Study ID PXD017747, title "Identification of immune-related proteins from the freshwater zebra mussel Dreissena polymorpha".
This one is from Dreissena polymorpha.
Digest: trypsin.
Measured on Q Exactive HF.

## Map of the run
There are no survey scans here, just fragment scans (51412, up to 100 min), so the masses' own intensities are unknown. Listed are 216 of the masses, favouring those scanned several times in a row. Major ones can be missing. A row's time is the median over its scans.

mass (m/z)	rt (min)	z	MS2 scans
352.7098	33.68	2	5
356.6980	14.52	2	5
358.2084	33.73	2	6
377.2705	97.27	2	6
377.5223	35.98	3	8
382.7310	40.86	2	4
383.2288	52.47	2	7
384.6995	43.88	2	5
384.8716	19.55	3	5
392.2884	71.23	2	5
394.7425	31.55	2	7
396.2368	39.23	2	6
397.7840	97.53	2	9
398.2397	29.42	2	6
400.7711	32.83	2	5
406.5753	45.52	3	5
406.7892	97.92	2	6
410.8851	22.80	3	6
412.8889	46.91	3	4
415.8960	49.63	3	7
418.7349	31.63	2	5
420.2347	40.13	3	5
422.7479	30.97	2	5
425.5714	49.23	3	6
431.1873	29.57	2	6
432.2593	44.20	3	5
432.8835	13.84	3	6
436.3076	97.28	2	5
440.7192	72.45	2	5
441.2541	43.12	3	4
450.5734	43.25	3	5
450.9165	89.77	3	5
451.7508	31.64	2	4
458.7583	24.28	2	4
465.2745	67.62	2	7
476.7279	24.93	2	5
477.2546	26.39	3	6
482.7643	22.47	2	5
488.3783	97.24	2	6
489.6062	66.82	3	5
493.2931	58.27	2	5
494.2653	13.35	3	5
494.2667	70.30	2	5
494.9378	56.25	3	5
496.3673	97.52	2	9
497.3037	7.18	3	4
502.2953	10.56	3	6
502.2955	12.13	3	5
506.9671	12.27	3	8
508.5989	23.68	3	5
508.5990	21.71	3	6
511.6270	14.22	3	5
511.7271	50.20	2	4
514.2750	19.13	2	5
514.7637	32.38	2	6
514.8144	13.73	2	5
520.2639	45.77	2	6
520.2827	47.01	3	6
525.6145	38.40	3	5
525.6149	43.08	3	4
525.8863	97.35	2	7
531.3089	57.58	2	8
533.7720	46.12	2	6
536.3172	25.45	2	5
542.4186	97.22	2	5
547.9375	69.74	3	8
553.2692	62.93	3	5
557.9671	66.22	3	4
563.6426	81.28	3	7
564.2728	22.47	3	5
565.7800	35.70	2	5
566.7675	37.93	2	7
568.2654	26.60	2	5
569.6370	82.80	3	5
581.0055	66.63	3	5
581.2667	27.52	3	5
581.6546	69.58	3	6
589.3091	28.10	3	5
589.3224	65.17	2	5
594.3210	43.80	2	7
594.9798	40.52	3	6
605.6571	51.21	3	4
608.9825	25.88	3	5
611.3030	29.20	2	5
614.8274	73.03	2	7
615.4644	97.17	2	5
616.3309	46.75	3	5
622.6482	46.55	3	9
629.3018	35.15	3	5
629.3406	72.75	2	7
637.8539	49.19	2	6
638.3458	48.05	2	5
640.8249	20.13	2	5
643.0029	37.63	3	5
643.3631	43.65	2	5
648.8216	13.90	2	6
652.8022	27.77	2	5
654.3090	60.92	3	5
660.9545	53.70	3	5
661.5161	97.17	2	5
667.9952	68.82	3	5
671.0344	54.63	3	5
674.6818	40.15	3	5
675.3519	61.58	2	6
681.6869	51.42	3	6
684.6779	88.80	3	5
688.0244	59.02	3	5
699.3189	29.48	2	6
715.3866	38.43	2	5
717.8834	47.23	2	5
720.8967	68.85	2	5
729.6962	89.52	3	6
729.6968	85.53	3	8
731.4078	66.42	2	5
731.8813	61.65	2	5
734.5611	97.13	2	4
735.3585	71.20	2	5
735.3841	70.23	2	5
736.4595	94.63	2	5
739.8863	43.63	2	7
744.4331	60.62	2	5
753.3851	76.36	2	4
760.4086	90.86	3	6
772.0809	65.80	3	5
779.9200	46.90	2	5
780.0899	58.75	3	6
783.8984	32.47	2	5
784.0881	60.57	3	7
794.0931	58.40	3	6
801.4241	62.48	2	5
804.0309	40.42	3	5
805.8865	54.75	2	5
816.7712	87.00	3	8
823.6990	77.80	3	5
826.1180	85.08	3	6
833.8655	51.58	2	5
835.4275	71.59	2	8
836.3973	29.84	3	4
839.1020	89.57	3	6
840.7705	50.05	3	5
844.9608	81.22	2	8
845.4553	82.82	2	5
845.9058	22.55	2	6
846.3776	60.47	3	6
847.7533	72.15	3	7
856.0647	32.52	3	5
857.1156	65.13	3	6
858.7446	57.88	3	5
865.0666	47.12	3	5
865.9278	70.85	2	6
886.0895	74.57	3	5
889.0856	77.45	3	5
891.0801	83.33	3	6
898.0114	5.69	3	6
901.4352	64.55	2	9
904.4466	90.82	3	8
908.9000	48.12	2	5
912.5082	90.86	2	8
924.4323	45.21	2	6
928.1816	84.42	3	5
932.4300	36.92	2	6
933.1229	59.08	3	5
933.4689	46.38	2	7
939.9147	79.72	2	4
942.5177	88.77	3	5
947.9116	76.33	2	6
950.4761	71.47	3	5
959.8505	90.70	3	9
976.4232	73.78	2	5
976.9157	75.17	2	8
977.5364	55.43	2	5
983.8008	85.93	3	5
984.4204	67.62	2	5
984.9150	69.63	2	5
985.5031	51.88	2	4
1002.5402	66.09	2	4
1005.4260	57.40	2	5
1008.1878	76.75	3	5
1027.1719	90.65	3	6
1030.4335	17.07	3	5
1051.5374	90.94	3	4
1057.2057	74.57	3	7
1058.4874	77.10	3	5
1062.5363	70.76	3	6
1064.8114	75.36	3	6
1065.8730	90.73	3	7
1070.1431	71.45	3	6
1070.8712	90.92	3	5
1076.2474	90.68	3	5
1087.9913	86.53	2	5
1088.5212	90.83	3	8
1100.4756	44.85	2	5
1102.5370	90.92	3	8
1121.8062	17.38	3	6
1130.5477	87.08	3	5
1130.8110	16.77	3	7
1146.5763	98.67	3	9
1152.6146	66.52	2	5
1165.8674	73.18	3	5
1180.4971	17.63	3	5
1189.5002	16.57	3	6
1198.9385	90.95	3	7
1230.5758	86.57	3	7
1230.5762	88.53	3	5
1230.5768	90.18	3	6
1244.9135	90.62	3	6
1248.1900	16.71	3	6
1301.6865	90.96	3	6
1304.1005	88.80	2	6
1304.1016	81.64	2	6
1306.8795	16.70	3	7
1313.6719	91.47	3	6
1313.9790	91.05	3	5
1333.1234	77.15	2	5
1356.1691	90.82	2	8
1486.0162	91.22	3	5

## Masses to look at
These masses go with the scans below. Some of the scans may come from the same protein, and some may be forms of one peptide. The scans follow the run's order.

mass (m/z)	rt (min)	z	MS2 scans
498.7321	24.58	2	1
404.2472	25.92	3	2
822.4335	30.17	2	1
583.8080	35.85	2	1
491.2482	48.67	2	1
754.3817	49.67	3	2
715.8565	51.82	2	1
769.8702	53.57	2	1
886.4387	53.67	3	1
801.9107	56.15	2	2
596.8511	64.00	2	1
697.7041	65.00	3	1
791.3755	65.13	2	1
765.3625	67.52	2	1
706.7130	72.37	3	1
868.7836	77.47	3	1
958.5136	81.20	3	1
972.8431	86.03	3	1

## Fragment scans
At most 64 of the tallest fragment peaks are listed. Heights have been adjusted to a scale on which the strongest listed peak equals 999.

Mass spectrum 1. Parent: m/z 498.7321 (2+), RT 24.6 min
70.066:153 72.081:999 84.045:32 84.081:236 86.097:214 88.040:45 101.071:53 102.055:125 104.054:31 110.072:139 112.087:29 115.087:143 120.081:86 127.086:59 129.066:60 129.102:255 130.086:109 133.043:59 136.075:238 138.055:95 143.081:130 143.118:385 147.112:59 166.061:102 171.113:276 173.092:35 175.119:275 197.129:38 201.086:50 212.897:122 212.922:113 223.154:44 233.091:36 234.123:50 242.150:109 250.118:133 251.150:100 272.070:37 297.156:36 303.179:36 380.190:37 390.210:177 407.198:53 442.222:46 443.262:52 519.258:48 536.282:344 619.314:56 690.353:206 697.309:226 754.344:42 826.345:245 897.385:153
Rank 1: VAEC(cam)FSQR, 99%
From: RCC1-like domain-containing protein (DPMN_131569, A0A9D4H788)
Fragment matches:
70.066 153 unknown
72.081 999 immonium V
84.045 32 immonium E-18
84.081 236 unknown
86.097 214 unknown
88.040 45 unknown
101.071 53 immonium Q
102.055 125 immonium E
104.054 31 unknown
110.072 139 unknown
112.087 29 immonium R-17
115.087 143 unknown
120.081 86 immonium F
127.086 59 unknown
129.066 60 unknown
129.102 255 unknown
130.086 109 unknown
133.043 59 immonium C(cam)
136.075 238 unknown
138.055 95 unknown
143.081 130 unknown
143.118 385 a2
147.112 59 unknown
166.061 102 unknown
171.113 276 b2
173.092 35 internal AE-28
175.119 275 y1
197.129 38 unknown
201.086 50 internal AE
212.897 122 unknown
212.922 113 unknown
223.154 44 unknown
233.091 36 unknown
234.123 50 unknown
242.150 109 unknown
250.118 133 unknown
251.150 100 unknown
272.070 37 unknown
297.156 36 unknown
303.179 36 y2
380.190 37 unknown
390.210 177 y3
407.198 53 unknown
442.222 46 unknown
443.262 52 unknown
519.258 48 unknown
536.282 344 unknown
619.314 56 unknown
690.353 206 unknown
697.309 226 y5
754.344 42 unknown
826.345 245 y6
897.385 153 y7

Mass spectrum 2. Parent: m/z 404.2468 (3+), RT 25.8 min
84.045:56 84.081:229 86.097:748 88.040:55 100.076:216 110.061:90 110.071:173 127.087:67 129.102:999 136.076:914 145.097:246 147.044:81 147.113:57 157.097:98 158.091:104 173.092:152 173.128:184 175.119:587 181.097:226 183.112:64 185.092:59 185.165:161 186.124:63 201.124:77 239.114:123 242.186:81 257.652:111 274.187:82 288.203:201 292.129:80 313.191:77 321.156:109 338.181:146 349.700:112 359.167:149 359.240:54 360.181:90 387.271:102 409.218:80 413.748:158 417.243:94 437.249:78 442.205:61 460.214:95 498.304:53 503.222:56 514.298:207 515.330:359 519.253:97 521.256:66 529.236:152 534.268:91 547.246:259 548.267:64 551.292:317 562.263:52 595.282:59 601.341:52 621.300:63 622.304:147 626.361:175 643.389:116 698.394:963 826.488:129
Rank 1: ATVIKPNQAIR, 99%
From: Major vault protein (DPMN_006608, A0A9D4MVN2)
Fragment matches:
84.045 56 immonium Q-17
84.081 229 immonium K-17
86.097 748 immonium L/I
88.040 55 unknown
100.076 216 unknown
110.061 90 unknown
110.071 173 unknown
127.087 67 unknown
129.102 999 unknown
136.076 914 unknown
145.097 246 a2
147.044 81 unknown
147.113 57 unknown
157.097 98 unknown
158.091 104 y1-17
173.092 152 b2
173.128 184 unknown
175.119 587 y1
181.097 226 unknown
183.112 64 unknown
185.092 59 unknown
185.165 161 unknown
186.124 63 unknown
201.124 77 unknown
239.114 123 unknown
242.186 81 unknown
257.652 111 unknown
274.187 82 unknown
288.203 201 y2
292.129 80 unknown
313.191 77 unknown
321.156 109 unknown
338.181 146 unknown
349.700 112 y6^2
359.167 149 unknown
359.240 54 y3
360.181 90 unknown
387.271 102 unknown
409.218 80 unknown
413.748 158 y7^2
417.243 94 unknown
437.249 78 unknown
442.205 61 unknown
460.214 95 unknown
498.304 53 unknown
503.222 56 unknown
514.298 207 unknown
515.330 359 unknown
519.253 97 unknown
521.256 66 unknown
529.236 152 unknown
534.268 91 unknown
547.246 259 unknown
548.267 64 unknown
551.292 317 unknown
562.263 52 unknown
595.282 59 unknown
601.341 52 y5
621.300 63 unknown
622.304 147 unknown
626.361 175 unknown
643.389 116 unknown
698.394 963 y6
826.488 129 y7
Probably mixed in: HTAVADTPEIR/3 at m/z 403.88, with b2 (239.114) | b4 (409.218) | y3 (417.243) | y4 (514.298) | b6 (595.282)

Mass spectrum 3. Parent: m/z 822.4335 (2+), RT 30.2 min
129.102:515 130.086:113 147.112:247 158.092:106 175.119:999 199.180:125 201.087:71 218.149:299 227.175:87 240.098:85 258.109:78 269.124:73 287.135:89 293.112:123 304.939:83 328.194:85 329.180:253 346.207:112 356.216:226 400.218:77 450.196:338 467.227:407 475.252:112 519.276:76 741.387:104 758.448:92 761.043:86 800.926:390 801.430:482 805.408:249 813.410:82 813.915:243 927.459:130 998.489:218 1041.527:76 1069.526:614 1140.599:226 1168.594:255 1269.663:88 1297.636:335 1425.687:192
Rank 1: AEAARIEGEAAVEQAK as its M+1 isotope, 90%
From: Major vault protein (DPMN_006608, A0A9D4MVN2)
Fragment matches:
129.102 515 y1-18
130.086 113 y1-17
147.112 247 y1
158.092 106 unknown
175.119 999 unknown
199.180 125 unknown
201.087 71 b2
218.149 299 y2
227.175 87 unknown
240.098 85 internal GEA-18
258.109 78 internal GEA
269.124 73 unknown
287.135 89 unknown
293.112 123 unknown
304.939 83 unknown
328.194 85 unknown
329.180 253 y3-17
346.207 112 y3
356.216 226 unknown
400.218 77 unknown
450.196 338 unknown
467.227 407 unknown
475.252 112 y4
519.276 76 unknown
741.387 104 b7
758.448 92 unknown
761.043 86 unknown
800.926 390 unknown
801.430 482 unknown
805.408 249 unknown
813.410 82 p-17^2
813.915 243 p-17^2+i
927.459 130 b9
998.489 218 b10
1041.527 76 a11
1069.526 614 b11
1140.599 226 a12
1168.594 255 b12
1269.663 88 unknown
1297.636 335 b13
1425.687 192 b14

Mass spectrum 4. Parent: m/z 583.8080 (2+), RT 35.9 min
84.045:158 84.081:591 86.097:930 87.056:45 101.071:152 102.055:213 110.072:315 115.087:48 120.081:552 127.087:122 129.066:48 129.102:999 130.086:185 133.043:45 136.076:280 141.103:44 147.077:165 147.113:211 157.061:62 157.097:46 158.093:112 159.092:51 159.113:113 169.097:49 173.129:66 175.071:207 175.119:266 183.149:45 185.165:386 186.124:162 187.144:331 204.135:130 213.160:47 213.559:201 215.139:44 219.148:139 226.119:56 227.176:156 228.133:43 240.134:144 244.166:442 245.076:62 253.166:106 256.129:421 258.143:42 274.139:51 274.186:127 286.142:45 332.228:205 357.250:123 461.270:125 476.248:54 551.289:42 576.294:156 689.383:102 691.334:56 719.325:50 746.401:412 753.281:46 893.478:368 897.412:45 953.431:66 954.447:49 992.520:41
Rank 1: SSVFGLDEKGK, 99%
From: Major vault protein (DPMN_006608, A0A9D4MVN2)
Fragment matches:
84.045 158 immonium E-18
84.081 591 immonium K-17
86.097 930 immonium L/I
87.056 45 unknown
101.071 152 unknown
102.055 213 immonium E
110.072 315 unknown
115.087 48 unknown
120.081 552 immonium F
127.087 122 unknown
129.066 48 unknown
129.102 999 y1-18
130.086 185 y1-17
133.043 45 unknown
136.076 280 unknown
141.103 44 unknown
147.077 165 a2
147.113 211 y1
157.061 62 b2-18
157.097 46 unknown
158.093 112 unknown
159.092 51 unknown
159.113 113 unknown
169.097 49 unknown
173.129 66 unknown
175.071 207 b2
175.119 266 unknown
183.149 45 unknown
185.165 386 unknown
186.124 162 y2-18
187.144 331 unknown
204.135 130 y2
213.160 47 unknown
213.559 201 unknown
215.139 44 unknown
219.148 139 unknown
226.119 56 unknown
227.176 156 unknown
228.133 43 unknown
240.134 144 unknown
244.166 442 unknown
245.076 62 unknown
253.166 106 unknown
256.129 421 b3-18
258.143 42 unknown
274.139 51 b3
274.186 127 unknown
286.142 45 internal GLD
332.228 205 y3
357.250 123 unknown
461.270 125 y4
476.248 54 unknown
551.289 42 unknown
576.294 156 y5
689.383 102 y6
691.334 56 unknown
719.325 50 unknown
746.401 412 y7
753.281 46 unknown
893.478 368 y8
897.412 45 unknown
953.431 66 unknown
954.447 49 unknown
992.520 41 unknown

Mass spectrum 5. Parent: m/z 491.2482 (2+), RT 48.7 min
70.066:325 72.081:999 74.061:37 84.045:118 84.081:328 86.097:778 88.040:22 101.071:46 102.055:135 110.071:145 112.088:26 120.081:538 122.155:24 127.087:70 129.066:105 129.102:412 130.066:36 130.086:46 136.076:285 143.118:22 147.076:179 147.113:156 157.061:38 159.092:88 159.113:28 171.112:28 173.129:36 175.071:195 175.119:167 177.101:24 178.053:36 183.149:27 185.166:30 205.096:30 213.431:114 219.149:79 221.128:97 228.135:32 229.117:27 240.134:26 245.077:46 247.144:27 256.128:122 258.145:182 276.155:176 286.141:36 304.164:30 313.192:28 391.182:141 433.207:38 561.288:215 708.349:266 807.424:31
Compared with scan 4, this peptide measures about 185.12 Da lighter. Recurring here: that scan's b2 and y1. Moved by the same mass: scan 4's y4 to 276.155 (y2 here), y5 to 391.182 (y3 here), y7 to 561.288 (y5 here), y8 to 708.349 (y6 here).
Rank 1: SSVFGLDEK, 99%
From: Major vault protein (DPMN_006608, A0A9D4MVN2)
Fragment matches:
70.066 325 unknown
72.081 999 immonium V
74.061 37 unknown
84.045 118 immonium E-18
84.081 328 immonium K-17
86.097 778 immonium L/I
88.040 22 immonium D
101.071 46 unknown
102.055 135 immonium E
110.071 145 unknown
112.088 26 unknown
120.081 538 immonium F
122.155 24 unknown
127.087 70 unknown
129.066 105 unknown
129.102 412 y1-18
130.066 36 unknown
130.086 46 y1-17
136.076 285 unknown
143.118 22 internal GL-28
147.076 179 a2
147.113 156 y1
157.061 38 b2-18
159.092 88 unknown
159.113 28 unknown
171.112 28 internal GL
173.129 36 unknown
175.071 195 b2
175.119 167 unknown
177.101 24 internal FG-28
178.053 36 unknown
183.149 27 unknown
185.166 30 unknown
205.096 30 internal FG
213.431 114 unknown
219.149 79 internal VF-28
221.128 97 unknown
228.135 32 unknown
229.117 27 internal LD
240.134 26 unknown
245.077 46 internal DE
247.144 27 internal VF
256.128 122 b3-18
258.145 182 y2-18
276.155 176 y2
286.141 36 internal GLD
304.164 30 internal VFG
313.192 28 unknown
391.182 141 y3
433.207 38 internal FGLD
561.288 215 y5
708.349 266 y6
807.424 31 y7

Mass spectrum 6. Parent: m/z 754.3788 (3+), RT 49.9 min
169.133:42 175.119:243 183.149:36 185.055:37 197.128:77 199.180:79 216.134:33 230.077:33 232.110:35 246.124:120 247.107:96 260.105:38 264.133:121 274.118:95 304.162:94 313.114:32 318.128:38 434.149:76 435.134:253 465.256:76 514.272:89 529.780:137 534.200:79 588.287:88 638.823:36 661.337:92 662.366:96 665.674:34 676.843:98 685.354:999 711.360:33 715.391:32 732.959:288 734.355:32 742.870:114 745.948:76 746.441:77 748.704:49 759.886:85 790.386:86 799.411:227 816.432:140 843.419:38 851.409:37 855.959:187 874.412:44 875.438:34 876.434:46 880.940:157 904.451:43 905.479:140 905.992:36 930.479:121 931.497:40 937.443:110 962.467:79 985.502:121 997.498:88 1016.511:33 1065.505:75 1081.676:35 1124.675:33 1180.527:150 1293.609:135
Rank 1: QYC(cam)VILDPVDEKGRPQMGR, 99%
From: Major vault protein (DPMN_006608, A0A9D4MVN2)
Fragment matches:
169.133 42 internal PV-28
175.119 243 y1
183.149 36 unknown
185.055 37 unknown
197.128 77 internal PV
199.180 79 unknown
216.134 33 unknown
230.077 33 unknown
232.110 35 internal C(cam)V-28
246.124 120 y4^2
247.107 96 unknown
260.105 38 internal C(cam)V
264.133 121 a2
274.118 95 b2-18
304.162 94 unknown
313.114 32 unknown
318.128 38 unknown
434.149 76 b3-18
435.134 253 b3-17
465.256 76 y8^2
514.272 89 unknown
529.780 137 y9^2
534.200 79 b4-17
588.287 88 y5
638.823 36 unknown
661.337 92 unknown
662.366 96 unknown
665.674 34 unknown
676.843 98 y12-17^2
685.354 999 y12^2
711.360 33 unknown
715.391 32 unknown
732.959 288 unknown
734.355 32 y13-17^2
742.870 114 y13^2
745.948 76 unknown
746.441 77 unknown
748.704 49 p-17^3
759.886 85 unknown
790.386 86 unknown
799.411 227 y14^2
816.432 140 unknown
843.419 38 unknown
851.409 37 unknown
855.959 187 y15^2
874.412 44 b7-18
875.438 34 unknown
876.434 46 unknown
880.940 157 unknown
904.451 43 unknown
905.479 140 y16^2
905.992 36 unknown
930.479 121 unknown
931.497 40 unknown
937.443 110 unknown
962.467 79 unknown
985.502 121 y17^2
997.498 88 unknown
1016.511 33 unknown
1065.505 75 unknown
1081.676 35 unknown
1124.675 33 unknown
1180.527 150 unknown
1293.609 135 unknown

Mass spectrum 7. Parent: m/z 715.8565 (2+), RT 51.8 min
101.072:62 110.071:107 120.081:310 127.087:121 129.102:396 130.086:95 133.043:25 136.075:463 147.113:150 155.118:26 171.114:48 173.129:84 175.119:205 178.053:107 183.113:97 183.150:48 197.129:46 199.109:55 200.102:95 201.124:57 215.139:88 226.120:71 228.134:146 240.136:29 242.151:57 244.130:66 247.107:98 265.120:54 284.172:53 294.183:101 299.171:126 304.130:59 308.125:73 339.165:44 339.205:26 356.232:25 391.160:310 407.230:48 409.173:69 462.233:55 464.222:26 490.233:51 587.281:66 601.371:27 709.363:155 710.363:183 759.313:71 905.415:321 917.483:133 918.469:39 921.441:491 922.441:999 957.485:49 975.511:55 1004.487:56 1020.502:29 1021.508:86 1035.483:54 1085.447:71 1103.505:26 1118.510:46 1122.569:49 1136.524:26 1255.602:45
Rank 1: GAVAQVPFDDFHK, 85% or none of these, 15%
From: Major vault protein (DPMN_006608, A0A9D4MVN2)
Fragment matches:
101.072 62 a2
110.071 107 immonium H
120.081 310 immonium F
127.087 121 unknown
129.102 396 y1-18
130.086 95 y1-17
133.043 25 unknown
136.075 463 unknown
147.113 150 y1
155.118 26 unknown
171.114 48 unknown
173.129 84 unknown
175.119 205 unknown
178.053 107 unknown
183.113 97 unknown
183.150 48 unknown
197.129 46 unknown
199.109 55 unknown
200.102 95 unknown
201.124 57 unknown
215.139 88 unknown
226.120 71 unknown
228.134 146 b3
240.136 29 unknown
242.151 57 unknown
244.130 66 unknown
247.107 98 unknown
265.120 54 unknown
284.172 53 y2
294.183 101 unknown
299.171 126 b4
304.130 59 unknown
308.125 73 unknown
339.165 44 unknown
339.205 26 unknown
356.232 25 unknown
391.160 310 unknown
407.230 48 unknown
409.173 69 unknown
462.233 55 unknown
464.222 26 unknown
490.233 51 unknown
587.281 66 unknown
601.371 27 unknown
709.363 155 unknown
710.363 183 unknown
759.313 71 unknown
905.415 321 y7
917.483 133 unknown
918.469 39 unknown
921.441 491 unknown
922.441 999 unknown
957.485 49 unknown
975.511 55 unknown
1004.487 56 y8
1020.502 29 unknown
1021.508 86 unknown
1035.483 54 unknown
1085.447 71 unknown
1103.505 26 unknown
1118.510 46 unknown
1122.569 49 unknown
1136.524 26 unknown
1255.602 45 unknown
Probably mixed in: SGYTVPDSAAFASR/2 at m/z 714.84, with y1 (175.119) | b3 (308.125) | b4 (409.173) | y7 (709.363) | y9 (921.441)

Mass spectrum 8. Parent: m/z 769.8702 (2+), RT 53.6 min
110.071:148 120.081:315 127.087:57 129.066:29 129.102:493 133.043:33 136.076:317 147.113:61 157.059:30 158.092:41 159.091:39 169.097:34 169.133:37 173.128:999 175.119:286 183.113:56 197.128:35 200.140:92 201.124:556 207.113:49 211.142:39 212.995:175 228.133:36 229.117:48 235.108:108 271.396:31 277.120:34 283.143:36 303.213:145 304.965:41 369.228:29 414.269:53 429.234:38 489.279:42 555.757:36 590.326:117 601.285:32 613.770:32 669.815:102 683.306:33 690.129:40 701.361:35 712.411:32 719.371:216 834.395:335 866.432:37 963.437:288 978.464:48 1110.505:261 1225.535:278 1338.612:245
Rank 1: SILDFEDETGEKR, 99%
From: Major vault protein (DPMN_006608, A0A9D4MVN2)
Fragment matches:
110.071 148 unknown
120.081 315 immonium F
127.087 57 unknown
129.066 29 unknown
129.102 493 unknown
133.043 33 unknown
136.076 317 unknown
147.113 61 unknown
157.059 30 unknown
158.092 41 y1-17
159.091 39 unknown
169.097 34 unknown
169.133 37 unknown
173.128 999 a2
175.119 286 y1
183.113 56 b2-18
197.128 35 unknown
200.140 92 unknown
201.124 556 b2
207.113 49 unknown
211.142 39 unknown
212.995 175 unknown
228.133 36 unknown
229.117 48 internal LD
235.108 108 unknown
271.396 31 unknown
277.120 34 internal FE
283.143 36 unknown
303.213 145 y2
304.965 41 unknown
369.228 29 unknown
414.269 53 unknown
429.234 38 b4
489.279 42 y4
555.757 36 y9^2
590.326 117 y5
601.285 32 unknown
613.770 32 unknown
669.815 102 y11^2
683.306 33 unknown
690.129 40 unknown
701.361 35 y6-18
712.411 32 unknown
719.371 216 y6
834.395 335 y7
866.432 37 unknown
963.437 288 y8
978.464 48 unknown
1110.505 261 y9
1225.535 278 y10
1338.612 245 y11

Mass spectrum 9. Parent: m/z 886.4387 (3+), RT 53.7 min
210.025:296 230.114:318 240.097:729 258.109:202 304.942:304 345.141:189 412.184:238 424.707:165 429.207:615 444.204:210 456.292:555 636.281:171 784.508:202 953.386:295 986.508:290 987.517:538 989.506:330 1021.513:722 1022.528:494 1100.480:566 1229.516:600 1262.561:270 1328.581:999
Rank 1: not identified

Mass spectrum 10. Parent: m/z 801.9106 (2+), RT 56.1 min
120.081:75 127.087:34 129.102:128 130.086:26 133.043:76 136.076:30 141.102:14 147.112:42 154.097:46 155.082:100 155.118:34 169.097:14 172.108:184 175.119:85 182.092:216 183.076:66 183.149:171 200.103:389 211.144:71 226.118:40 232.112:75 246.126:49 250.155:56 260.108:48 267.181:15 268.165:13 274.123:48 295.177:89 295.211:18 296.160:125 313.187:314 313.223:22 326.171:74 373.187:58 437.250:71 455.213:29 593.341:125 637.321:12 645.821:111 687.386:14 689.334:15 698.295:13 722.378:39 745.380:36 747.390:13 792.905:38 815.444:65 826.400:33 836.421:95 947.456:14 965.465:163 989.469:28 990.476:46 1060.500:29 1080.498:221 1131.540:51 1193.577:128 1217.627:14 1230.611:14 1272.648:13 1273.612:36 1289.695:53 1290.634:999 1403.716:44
Rank 1: QAIPLDENEGVYVR, 99%
From: Major vault protein (DPMN_006608, A0A9D4MVN2)
Fragment matches:
120.081 75 unknown
127.087 34 unknown
129.102 128 unknown
130.086 26 unknown
133.043 76 unknown
136.076 30 immonium Y
141.102 14 unknown
147.112 42 unknown
154.097 46 unknown
155.082 100 unknown
155.118 34 unknown
169.097 14 unknown
172.108 184 a2
175.119 85 y1
182.092 216 b2-18
183.076 66 b2-17
183.149 171 internal IP-28
200.103 389 b2
211.144 71 internal IP
226.118 40 unknown
232.112 75 unknown
246.126 49 unknown
250.155 56 unknown
260.108 48 unknown
267.181 15 unknown
268.165 13 unknown
274.123 48 unknown
295.177 89 b3-18
295.211 18 unknown
296.160 125 b3-17
313.187 314 b3
313.223 22 unknown
326.171 74 internal PLD
373.187 58 unknown
437.250 71 y3
455.213 29 internal PLDE
593.341 125 y5
637.321 12 unknown
645.821 111 y11^2
687.386 14 unknown
689.334 15 unknown
698.295 13 internal PLDENE
722.378 39 y6
745.380 36 unknown
747.390 13 unknown
792.905 38 p-18^2
815.444 65 unknown
826.400 33 unknown
836.421 95 y7
947.456 14 y8-18
965.465 163 y8
989.469 28 unknown
990.476 46 unknown
1060.500 29 unknown
1080.498 221 y9
1131.540 51 unknown
1193.577 128 y10
1217.627 14 unknown
1230.611 14 unknown
1272.648 13 unknown
1273.612 36 y11-17
1289.695 53 unknown
1290.634 999 y11
1403.716 44 y12

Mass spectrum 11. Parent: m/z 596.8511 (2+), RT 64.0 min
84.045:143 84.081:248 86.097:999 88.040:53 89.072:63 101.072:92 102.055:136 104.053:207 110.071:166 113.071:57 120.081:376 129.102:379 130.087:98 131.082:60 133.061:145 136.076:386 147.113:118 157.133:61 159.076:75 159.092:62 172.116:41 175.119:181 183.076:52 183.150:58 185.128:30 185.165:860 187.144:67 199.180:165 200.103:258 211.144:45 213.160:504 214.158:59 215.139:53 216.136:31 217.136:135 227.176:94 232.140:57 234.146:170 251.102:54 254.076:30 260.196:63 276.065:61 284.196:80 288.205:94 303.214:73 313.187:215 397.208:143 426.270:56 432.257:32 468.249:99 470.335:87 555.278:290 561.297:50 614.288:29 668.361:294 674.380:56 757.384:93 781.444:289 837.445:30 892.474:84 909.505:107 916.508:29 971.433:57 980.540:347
Rank 1: VLAQLISAYSK, 99%
From: Uncharacterized protein (DPMN_163157, A0A9D4IU62)
Fragment matches:
84.045 143 immonium Q-17
84.081 248 immonium K-17
86.097 999 immonium L/I
88.040 53 unknown
89.072 63 unknown
101.072 92 immonium Q
102.055 136 unknown
104.053 207 unknown
110.071 166 unknown
113.071 57 unknown
120.081 376 unknown
129.102 379 y1-18
130.087 98 y1-17
131.082 60 internal SA-28
133.061 145 unknown
136.076 386 immonium Y
147.113 118 y1
157.133 61 internal LA-28
159.076 75 internal SA
159.092 62 unknown
172.116 41 unknown
175.119 181 unknown
183.076 52 unknown
183.150 58 unknown
185.128 30 internal LA
185.165 860 a2
187.144 67 unknown
199.180 165 internal LI-28
200.103 258 internal AQ
211.144 45 unknown
213.160 504 b2
214.158 59 unknown
215.139 53 unknown
216.136 31 y2-18
217.136 135 unknown
227.176 94 internal LI
232.140 57 unknown
234.146 170 y2
251.102 54 internal YS
254.076 30 unknown
260.196 63 unknown
276.065 61 unknown
284.196 80 b3
288.205 94 unknown
303.214 73 unknown
313.187 215 internal LAQ
397.208 143 y3
426.270 56 internal LAQL
432.257 32 unknown
468.249 99 y4
470.335 87 unknown
555.278 290 y5
561.297 50 unknown
614.288 29 unknown
668.361 294 y6
674.380 56 unknown
757.384 93 unknown
781.444 289 y7
837.445 30 unknown
892.474 84 y8-17
909.505 107 y8
916.508 29 unknown
971.433 57 unknown
980.540 347 y9

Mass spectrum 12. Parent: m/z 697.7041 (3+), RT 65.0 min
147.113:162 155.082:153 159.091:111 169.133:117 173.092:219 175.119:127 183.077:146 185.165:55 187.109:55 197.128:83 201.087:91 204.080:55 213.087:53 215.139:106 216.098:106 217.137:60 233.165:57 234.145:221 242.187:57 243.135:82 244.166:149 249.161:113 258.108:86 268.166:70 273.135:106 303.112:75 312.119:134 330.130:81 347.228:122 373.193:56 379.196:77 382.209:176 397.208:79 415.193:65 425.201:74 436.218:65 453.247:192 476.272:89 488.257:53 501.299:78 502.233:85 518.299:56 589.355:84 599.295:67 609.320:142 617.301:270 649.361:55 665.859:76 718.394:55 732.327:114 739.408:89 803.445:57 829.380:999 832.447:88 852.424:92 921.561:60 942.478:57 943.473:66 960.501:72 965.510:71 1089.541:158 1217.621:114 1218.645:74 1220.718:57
Rank 1: not identified

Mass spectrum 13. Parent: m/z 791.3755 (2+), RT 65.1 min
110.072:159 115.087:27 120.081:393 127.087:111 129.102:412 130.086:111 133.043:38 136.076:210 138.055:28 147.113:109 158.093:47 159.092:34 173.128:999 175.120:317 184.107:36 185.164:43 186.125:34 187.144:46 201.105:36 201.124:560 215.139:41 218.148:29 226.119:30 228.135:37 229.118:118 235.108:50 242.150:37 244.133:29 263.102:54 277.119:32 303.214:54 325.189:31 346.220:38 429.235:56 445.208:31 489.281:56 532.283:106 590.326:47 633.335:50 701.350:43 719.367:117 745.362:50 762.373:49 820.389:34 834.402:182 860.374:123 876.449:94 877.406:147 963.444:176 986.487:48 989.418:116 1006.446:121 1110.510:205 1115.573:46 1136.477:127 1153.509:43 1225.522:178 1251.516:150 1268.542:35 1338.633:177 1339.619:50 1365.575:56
Compared with scan 8, this peptide measures about 43.01 Da heavier. Recurring here: that scan's b2, b4 and y1. Moved by the same mass: that scan's y2 to 346.220, y4 to 532.283, y5 to 633.335, y6 to 762.373, y7 to 877.406.
Rank 1: SILDFEDETGEK(carb)R, 65% or none of these, 35%
From: Major vault protein (DPMN_006608, A0A9D4MVN2), if the peptide is right
Fragment matches:
110.072 159 unknown
115.087 27 unknown
120.081 393 immonium F
127.087 111 unknown
129.102 412 unknown
130.086 111 unknown
133.043 38 unknown
136.076 210 unknown
138.055 28 unknown
147.113 109 unknown
158.093 47 y1-17
159.092 34 unknown
173.128 999 a2
175.120 317 y1
184.107 36 unknown
185.164 43 unknown
186.125 34 unknown
187.144 46 unknown
201.105 36 unknown
201.124 560 b2
215.139 41 unknown
218.148 29 unknown
226.119 30 unknown
228.135 37 unknown
229.118 118 internal LD
235.108 50 internal DF-28
242.150 37 unknown
244.133 29 unknown
263.102 54 internal DF
277.119 32 internal FE
303.214 54 unknown
325.189 31 unknown
346.220 38 y2
429.235 56 b4
445.208 31 unknown
489.281 56 unknown
532.283 106 y4
590.326 47 unknown
633.335 50 y5
701.350 43 unknown
719.367 117 unknown
745.362 50 y6-17
762.373 49 y6
820.389 34 unknown
834.402 182 unknown
860.374 123 y7-17
876.449 94 unknown
877.406 147 y7
963.444 176 unknown
986.487 48 unknown
989.418 116 y8-17
1006.446 121 y8
1110.510 205 unknown
1115.573 46 unknown
1136.477 127 y9-17
1153.509 43 y9
1225.522 178 unknown
1251.516 150 y10-17
1268.542 35 y10
1338.633 177 unknown
1339.619 50 unknown
1365.575 56 unknown

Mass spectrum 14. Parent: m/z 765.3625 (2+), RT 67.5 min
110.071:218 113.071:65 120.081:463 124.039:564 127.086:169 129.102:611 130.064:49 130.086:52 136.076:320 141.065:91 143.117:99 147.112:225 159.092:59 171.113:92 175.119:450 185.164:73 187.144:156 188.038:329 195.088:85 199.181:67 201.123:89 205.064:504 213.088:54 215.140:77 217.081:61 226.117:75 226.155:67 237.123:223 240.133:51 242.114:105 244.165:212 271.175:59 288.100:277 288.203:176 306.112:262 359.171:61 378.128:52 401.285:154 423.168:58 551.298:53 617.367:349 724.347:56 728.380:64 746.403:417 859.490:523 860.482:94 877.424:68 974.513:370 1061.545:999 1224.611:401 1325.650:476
Rank 1: GM(ox)TYSDLESELIR, 99%
From: Tyrosine-protein kinase (DPMN_084088, A0A9D3YB46)
Fragment matches:
110.071 218 unknown
113.071 65 unknown
120.081 463 unknown
124.039 564 unknown
127.086 169 unknown
129.102 611 unknown
130.064 49 unknown
130.086 52 unknown
136.076 320 immonium Y
141.065 91 b2-64
143.117 99 unknown
147.112 225 unknown
159.092 59 unknown
171.113 92 unknown
175.119 450 y1
185.164 73 unknown
187.144 156 unknown
188.038 329 unknown
195.088 85 unknown
199.181 67 unknown
201.123 89 unknown
205.064 504 b2
213.088 54 unknown
215.140 77 unknown
217.081 61 internal ES
226.117 75 unknown
226.155 67 unknown
237.123 223 unknown
240.133 51 unknown
242.114 105 b3-64
244.165 212 unknown
271.175 59 y2-17
288.100 277 b3-18
288.203 176 y2
306.112 262 b3
359.171 61 unknown
378.128 52 unknown
401.285 154 y3
423.168 58 unknown
551.298 53 unknown
617.367 349 y5
724.347 56 unknown
728.380 64 unknown
746.403 417 y6
859.490 523 y7
860.482 94 unknown
877.424 68 unknown
974.513 370 y8
1061.545 999 y9
1224.611 401 y10
1325.650 476 y11

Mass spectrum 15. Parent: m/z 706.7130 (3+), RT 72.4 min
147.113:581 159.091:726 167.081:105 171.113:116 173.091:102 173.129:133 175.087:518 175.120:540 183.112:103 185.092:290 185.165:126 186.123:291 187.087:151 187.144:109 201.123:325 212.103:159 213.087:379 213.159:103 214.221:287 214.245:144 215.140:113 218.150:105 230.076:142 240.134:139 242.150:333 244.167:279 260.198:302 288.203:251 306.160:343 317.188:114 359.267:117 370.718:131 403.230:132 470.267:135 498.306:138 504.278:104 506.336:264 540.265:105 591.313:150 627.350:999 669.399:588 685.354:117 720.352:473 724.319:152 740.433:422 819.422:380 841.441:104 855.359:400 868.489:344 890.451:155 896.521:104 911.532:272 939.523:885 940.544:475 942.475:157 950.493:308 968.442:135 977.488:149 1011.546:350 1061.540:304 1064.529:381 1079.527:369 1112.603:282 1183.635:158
Rank 1: RDLLELQALSSAVESTGQAK as its M+2 isotope, 99%
From: Major vault protein (DPMN_006608, A0A9D4MVN2)
Fragment matches:
147.113 581 y1
159.091 726 unknown
167.081 105 unknown
171.113 116 unknown
173.091 102 unknown
173.129 133 unknown
175.087 518 unknown
175.120 540 unknown
183.112 103 unknown
185.092 290 unknown
185.165 126 unknown
186.123 291 unknown
187.087 151 unknown
187.144 109 unknown
201.123 325 y2-17
212.103 159 unknown
213.087 379 unknown
213.159 103 unknown
214.221 287 unknown
214.245 144 unknown
215.140 113 unknown
218.150 105 y2
230.076 142 unknown
240.134 139 unknown
242.150 333 unknown
244.167 279 unknown
260.198 302 unknown
288.203 251 unknown
306.160 343 unknown
317.188 114 unknown
359.267 117 unknown
370.718 131 b6^2
403.230 132 y4
470.267 135 b8^2
498.306 138 b4
504.278 104 y5
506.336 264 unknown
540.265 105 unknown
591.313 150 y6
627.350 999 b5
669.399 588 unknown
685.354 117 unknown
720.352 473 y7
724.319 152 unknown
740.433 422 b6
819.422 380 y8
841.441 104 unknown
855.359 400 unknown
868.489 344 b7
890.451 155 y9
896.521 104 unknown
911.532 272 a8
939.523 885 b8
940.544 475 unknown
942.475 157 unknown
950.493 308 unknown
968.442 135 unknown
977.488 149 y10
1011.546 350 unknown
1061.540 304 unknown
1064.529 381 y11
1079.527 369 unknown
1112.603 282 unknown
1183.635 158 unknown

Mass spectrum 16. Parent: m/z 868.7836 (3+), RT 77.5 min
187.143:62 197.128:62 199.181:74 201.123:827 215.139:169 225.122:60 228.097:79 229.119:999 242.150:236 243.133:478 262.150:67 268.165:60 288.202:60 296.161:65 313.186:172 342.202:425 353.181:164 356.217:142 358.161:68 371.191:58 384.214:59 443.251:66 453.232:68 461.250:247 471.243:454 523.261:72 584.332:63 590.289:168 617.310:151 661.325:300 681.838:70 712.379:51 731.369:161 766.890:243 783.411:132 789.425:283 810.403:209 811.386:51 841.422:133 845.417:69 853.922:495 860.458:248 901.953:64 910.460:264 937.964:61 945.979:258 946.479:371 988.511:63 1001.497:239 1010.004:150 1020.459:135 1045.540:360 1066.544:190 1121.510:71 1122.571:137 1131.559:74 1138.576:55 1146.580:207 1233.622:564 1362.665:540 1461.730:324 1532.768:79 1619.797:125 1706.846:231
Rank 1: DLLELQALSSAVESTGQAKAEAQSR as its M+2 isotope, 99%
From: Major vault protein (DPMN_006608, A0A9D4MVN2)
Fragment matches:
187.143 62 unknown
197.128 62 unknown
199.181 74 unknown
201.123 827 a2
215.139 169 internal LE-28
225.122 60 internal LE-18
228.097 79 unknown
229.119 999 b2
242.150 236 internal LQ
243.133 478 internal LE
262.150 67 y2
268.165 60 unknown
288.202 60 unknown
296.161 65 unknown
313.186 172 internal LQA
342.202 425 b3
353.181 164 internal ELQ-18
356.217 142 internal LLE
358.161 68 unknown
371.191 58 internal ELQ
384.214 59 unknown
443.251 66 a4
453.232 68 b4-18
461.250 247 y4
471.243 454 b4
523.261 72 unknown
584.332 63 b5
590.289 168 y5
617.310 151 y12^2
661.325 300 y6
681.838 70 y13^2
712.379 51 b6
731.369 161 y14^2
766.890 243 y15^2
783.411 132 b7
789.425 283 y7
810.403 209 y16^2
811.386 51 unknown
841.422 133 unknown
845.417 69 y17-17^2
853.922 495 y17^2
860.458 248 y8
901.953 64 y18-17^2
910.460 264 y18^2
937.964 61 unknown
945.979 258 y19^2
946.479 371 y19^2+i
988.511 63 y9
1001.497 239 y20-17^2
1010.004 150 y20^2
1020.459 135 unknown
1045.540 360 y10
1066.544 190 y21^2
1121.510 71 unknown
1122.571 137 y22-17^2
1131.559 74 unknown
1138.576 55 unknown
1146.580 207 y11
1233.622 564 y12
1362.665 540 y13
1461.730 324 y14
1532.768 79 y15
1619.797 125 y16
1706.846 231 y17

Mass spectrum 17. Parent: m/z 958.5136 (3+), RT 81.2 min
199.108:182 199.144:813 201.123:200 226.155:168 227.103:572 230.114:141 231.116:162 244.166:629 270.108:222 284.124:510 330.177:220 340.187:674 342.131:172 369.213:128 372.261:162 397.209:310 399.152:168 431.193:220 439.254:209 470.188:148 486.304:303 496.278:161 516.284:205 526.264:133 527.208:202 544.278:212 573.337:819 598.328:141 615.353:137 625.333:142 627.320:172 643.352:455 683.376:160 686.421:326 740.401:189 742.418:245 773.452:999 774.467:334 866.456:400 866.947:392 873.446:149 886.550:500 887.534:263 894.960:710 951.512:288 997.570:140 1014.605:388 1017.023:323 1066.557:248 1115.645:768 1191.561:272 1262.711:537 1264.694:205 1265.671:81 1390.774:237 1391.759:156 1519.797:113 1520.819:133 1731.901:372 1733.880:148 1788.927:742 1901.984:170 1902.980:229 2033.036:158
Rank 1: VVFGPELVMLGPDEQFTQLSISGGKPK, 99%
From: Major vault protein (DPMN_006608, A0A9D4MVN2)
Fragment matches:
199.108 182 internal PE-28
199.144 813 b2
201.123 200 internal LS
226.155 168 y2-18
227.103 572 internal PE
230.114 141 internal TQ
231.116 162 internal VM
244.166 629 y2
270.108 222 internal GPD
284.124 510 internal GPE
330.177 220 internal SGGK
340.187 674 internal PEL
342.131 172 internal PDE
369.213 128 unknown
372.261 162 y3
397.209 310 internal GPEL
399.152 168 internal GPDE
431.193 220 internal FGPE
439.254 209 internal PELV
470.188 148 internal PDEQ
486.304 303 y5
496.278 161 unknown
516.284 205 unknown
526.264 133 unknown
527.208 202 unknown
544.278 212 unknown
573.337 819 y6
598.328 141 unknown
615.353 137 unknown
625.333 142 unknown
627.320 172 unknown
643.352 455 unknown
683.376 160 internal PELVML
686.421 326 y7
740.401 189 unknown
742.418 245 b7
773.452 999 y8
774.467 334 unknown
866.456 400 y16^2
866.947 392 unknown
873.446 149 unknown
886.550 500 unknown
887.534 263 unknown
894.960 710 y17^2
951.512 288 y18^2
997.570 140 y10-17
1014.605 388 y10
1017.023 323 y19^2
1066.557 248 y20^2
1115.645 768 y11
1191.561 272 unknown
1262.711 537 y12
1264.694 205 unknown
1265.671 81 unknown
1390.774 237 y13
1391.759 156 unknown
1519.797 113 y14
1520.819 133 unknown
1731.901 372 y16
1733.880 148 unknown
1788.927 742 y17
1901.984 170 y18
1902.980 229 y18+i
2033.036 158 y19

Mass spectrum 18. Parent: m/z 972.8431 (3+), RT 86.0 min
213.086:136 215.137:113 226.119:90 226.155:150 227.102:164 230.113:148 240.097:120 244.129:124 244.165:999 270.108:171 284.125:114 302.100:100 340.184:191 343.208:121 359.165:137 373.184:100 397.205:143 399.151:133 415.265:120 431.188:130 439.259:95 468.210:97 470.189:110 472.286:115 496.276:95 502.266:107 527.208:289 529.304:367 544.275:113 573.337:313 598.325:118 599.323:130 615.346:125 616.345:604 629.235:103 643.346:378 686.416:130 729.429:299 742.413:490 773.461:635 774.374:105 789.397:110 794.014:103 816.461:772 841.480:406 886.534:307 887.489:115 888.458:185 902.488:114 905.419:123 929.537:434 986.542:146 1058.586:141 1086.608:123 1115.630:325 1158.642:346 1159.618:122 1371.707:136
Rank 1: VVFGPELVMLGPDEQFTQLSISGGK(carb)PK, 40% or none of these, 60%
From: Major vault protein (DPMN_006608, A0A9D4MVN2), if the peptide is right
Fragment matches:
213.086 136 internal PD
215.137 113 unknown
226.119 90 unknown
226.155 150 y2-18
227.102 164 internal PE
230.113 148 internal TQ
240.097 120 unknown
244.129 124 unknown
244.165 999 y2
270.108 171 internal GPD
284.125 114 internal GPE
302.100 100 unknown
340.184 191 internal PEL
343.208 121 unknown
359.165 137 unknown
373.184 100 internal SGGK(carb)
397.205 143 internal GPEL
399.151 133 internal GPDE
415.265 120 y3
431.188 130 internal FGPE
439.259 95 unknown
468.210 97 unknown
470.189 110 internal PDEQ
472.286 115 y4
496.276 95 unknown
502.266 107 unknown
527.208 289 unknown
529.304 367 y5
544.275 113 unknown
573.337 313 unknown
598.325 118 y6-18
599.323 130 y6-17
615.346 125 unknown
616.345 604 y6
629.235 103 unknown
643.346 378 unknown
686.416 130 unknown
729.429 299 y7
742.413 490 b7
773.461 635 unknown
774.374 105 unknown
789.397 110 unknown
794.014 103 unknown
816.461 772 y8
841.480 406 b8
886.534 307 unknown
887.489 115 unknown
888.458 185 unknown
902.488 114 unknown
905.419 123 unknown
929.537 434 y9
986.542 146 unknown
1058.586 141 unknown
1086.608 123 unknown
1115.630 325 unknown
1158.642 346 y11
1159.618 122 unknown
1371.707 136 unknown

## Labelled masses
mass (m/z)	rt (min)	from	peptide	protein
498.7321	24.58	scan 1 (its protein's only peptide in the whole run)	VAEC(cam)FSQR	RCC1-like domain-containing protein (A0A9D4H788) (rests on one peptide)
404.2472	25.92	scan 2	ATVIKPNQAIR	Major vault protein (A0A9D4MVN2)
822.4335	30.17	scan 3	AEAARIEGEAAVEQAK as its M+1 isotope	Major vault protein (A0A9D4MVN2)
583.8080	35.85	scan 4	SSVFGLDEKGK	Major vault protein (A0A9D4MVN2)
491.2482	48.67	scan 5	SSVFGLDEK	Major vault protein (A0A9D4MVN2)
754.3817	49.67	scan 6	QYC(cam)VILDPVDEKGRPQMGR	Major vault protein (A0A9D4MVN2)
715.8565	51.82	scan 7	GAVAQVPFDDFHK	Major vault protein (A0A9D4MVN2)
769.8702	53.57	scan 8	SILDFEDETGEKR	Major vault protein (A0A9D4MVN2)
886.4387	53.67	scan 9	unknown	-
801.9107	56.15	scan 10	QAIPLDENEGVYVR	Major vault protein (A0A9D4MVN2)
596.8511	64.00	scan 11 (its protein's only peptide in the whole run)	VLAQLISAYSK	Uncharacterized protein (A0A9D4IU62) (rests on one peptide)
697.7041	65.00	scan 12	unknown	-
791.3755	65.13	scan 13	SILDFEDETGEK(carb)R (uncertain)	Major vault protein (A0A9D4MVN2), if the peptide is right
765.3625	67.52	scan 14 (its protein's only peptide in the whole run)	GM(ox)TYSDLESELIR	Tyrosine-protein kinase (A0A9D3YB46) (rests on one peptide)
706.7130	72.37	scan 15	RDLLELQALSSAVESTGQAK as its M+2 isotope	Major vault protein (A0A9D4MVN2)
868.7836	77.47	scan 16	DLLELQALSSAVESTGQAKAEAQSR as its M+2 isotope	Major vault protein (A0A9D4MVN2)
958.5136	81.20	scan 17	VVFGPELVMLGPDEQFTQLSISGGKPK	Major vault protein (A0A9D4MVN2)
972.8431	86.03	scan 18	VVFGPELVMLGPDEQFTQLSISGGK(carb)PK (only a guess)	Major vault protein (A0A9D4MVN2), if the peptide is right

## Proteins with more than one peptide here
- Scans 2, 3, 4, 5, 6, 7, 8, 10, 15, 16 and 17: 11 peptides of Major vault protein (DPMN_006608, A0A9D4MVN2). These scans cover residues 130-142, 170-180, 285-303, 379-392, 480-506, 581-593, 601-611 and 694-735 of its 863 residues. Scans 13 and 18 may belong here too.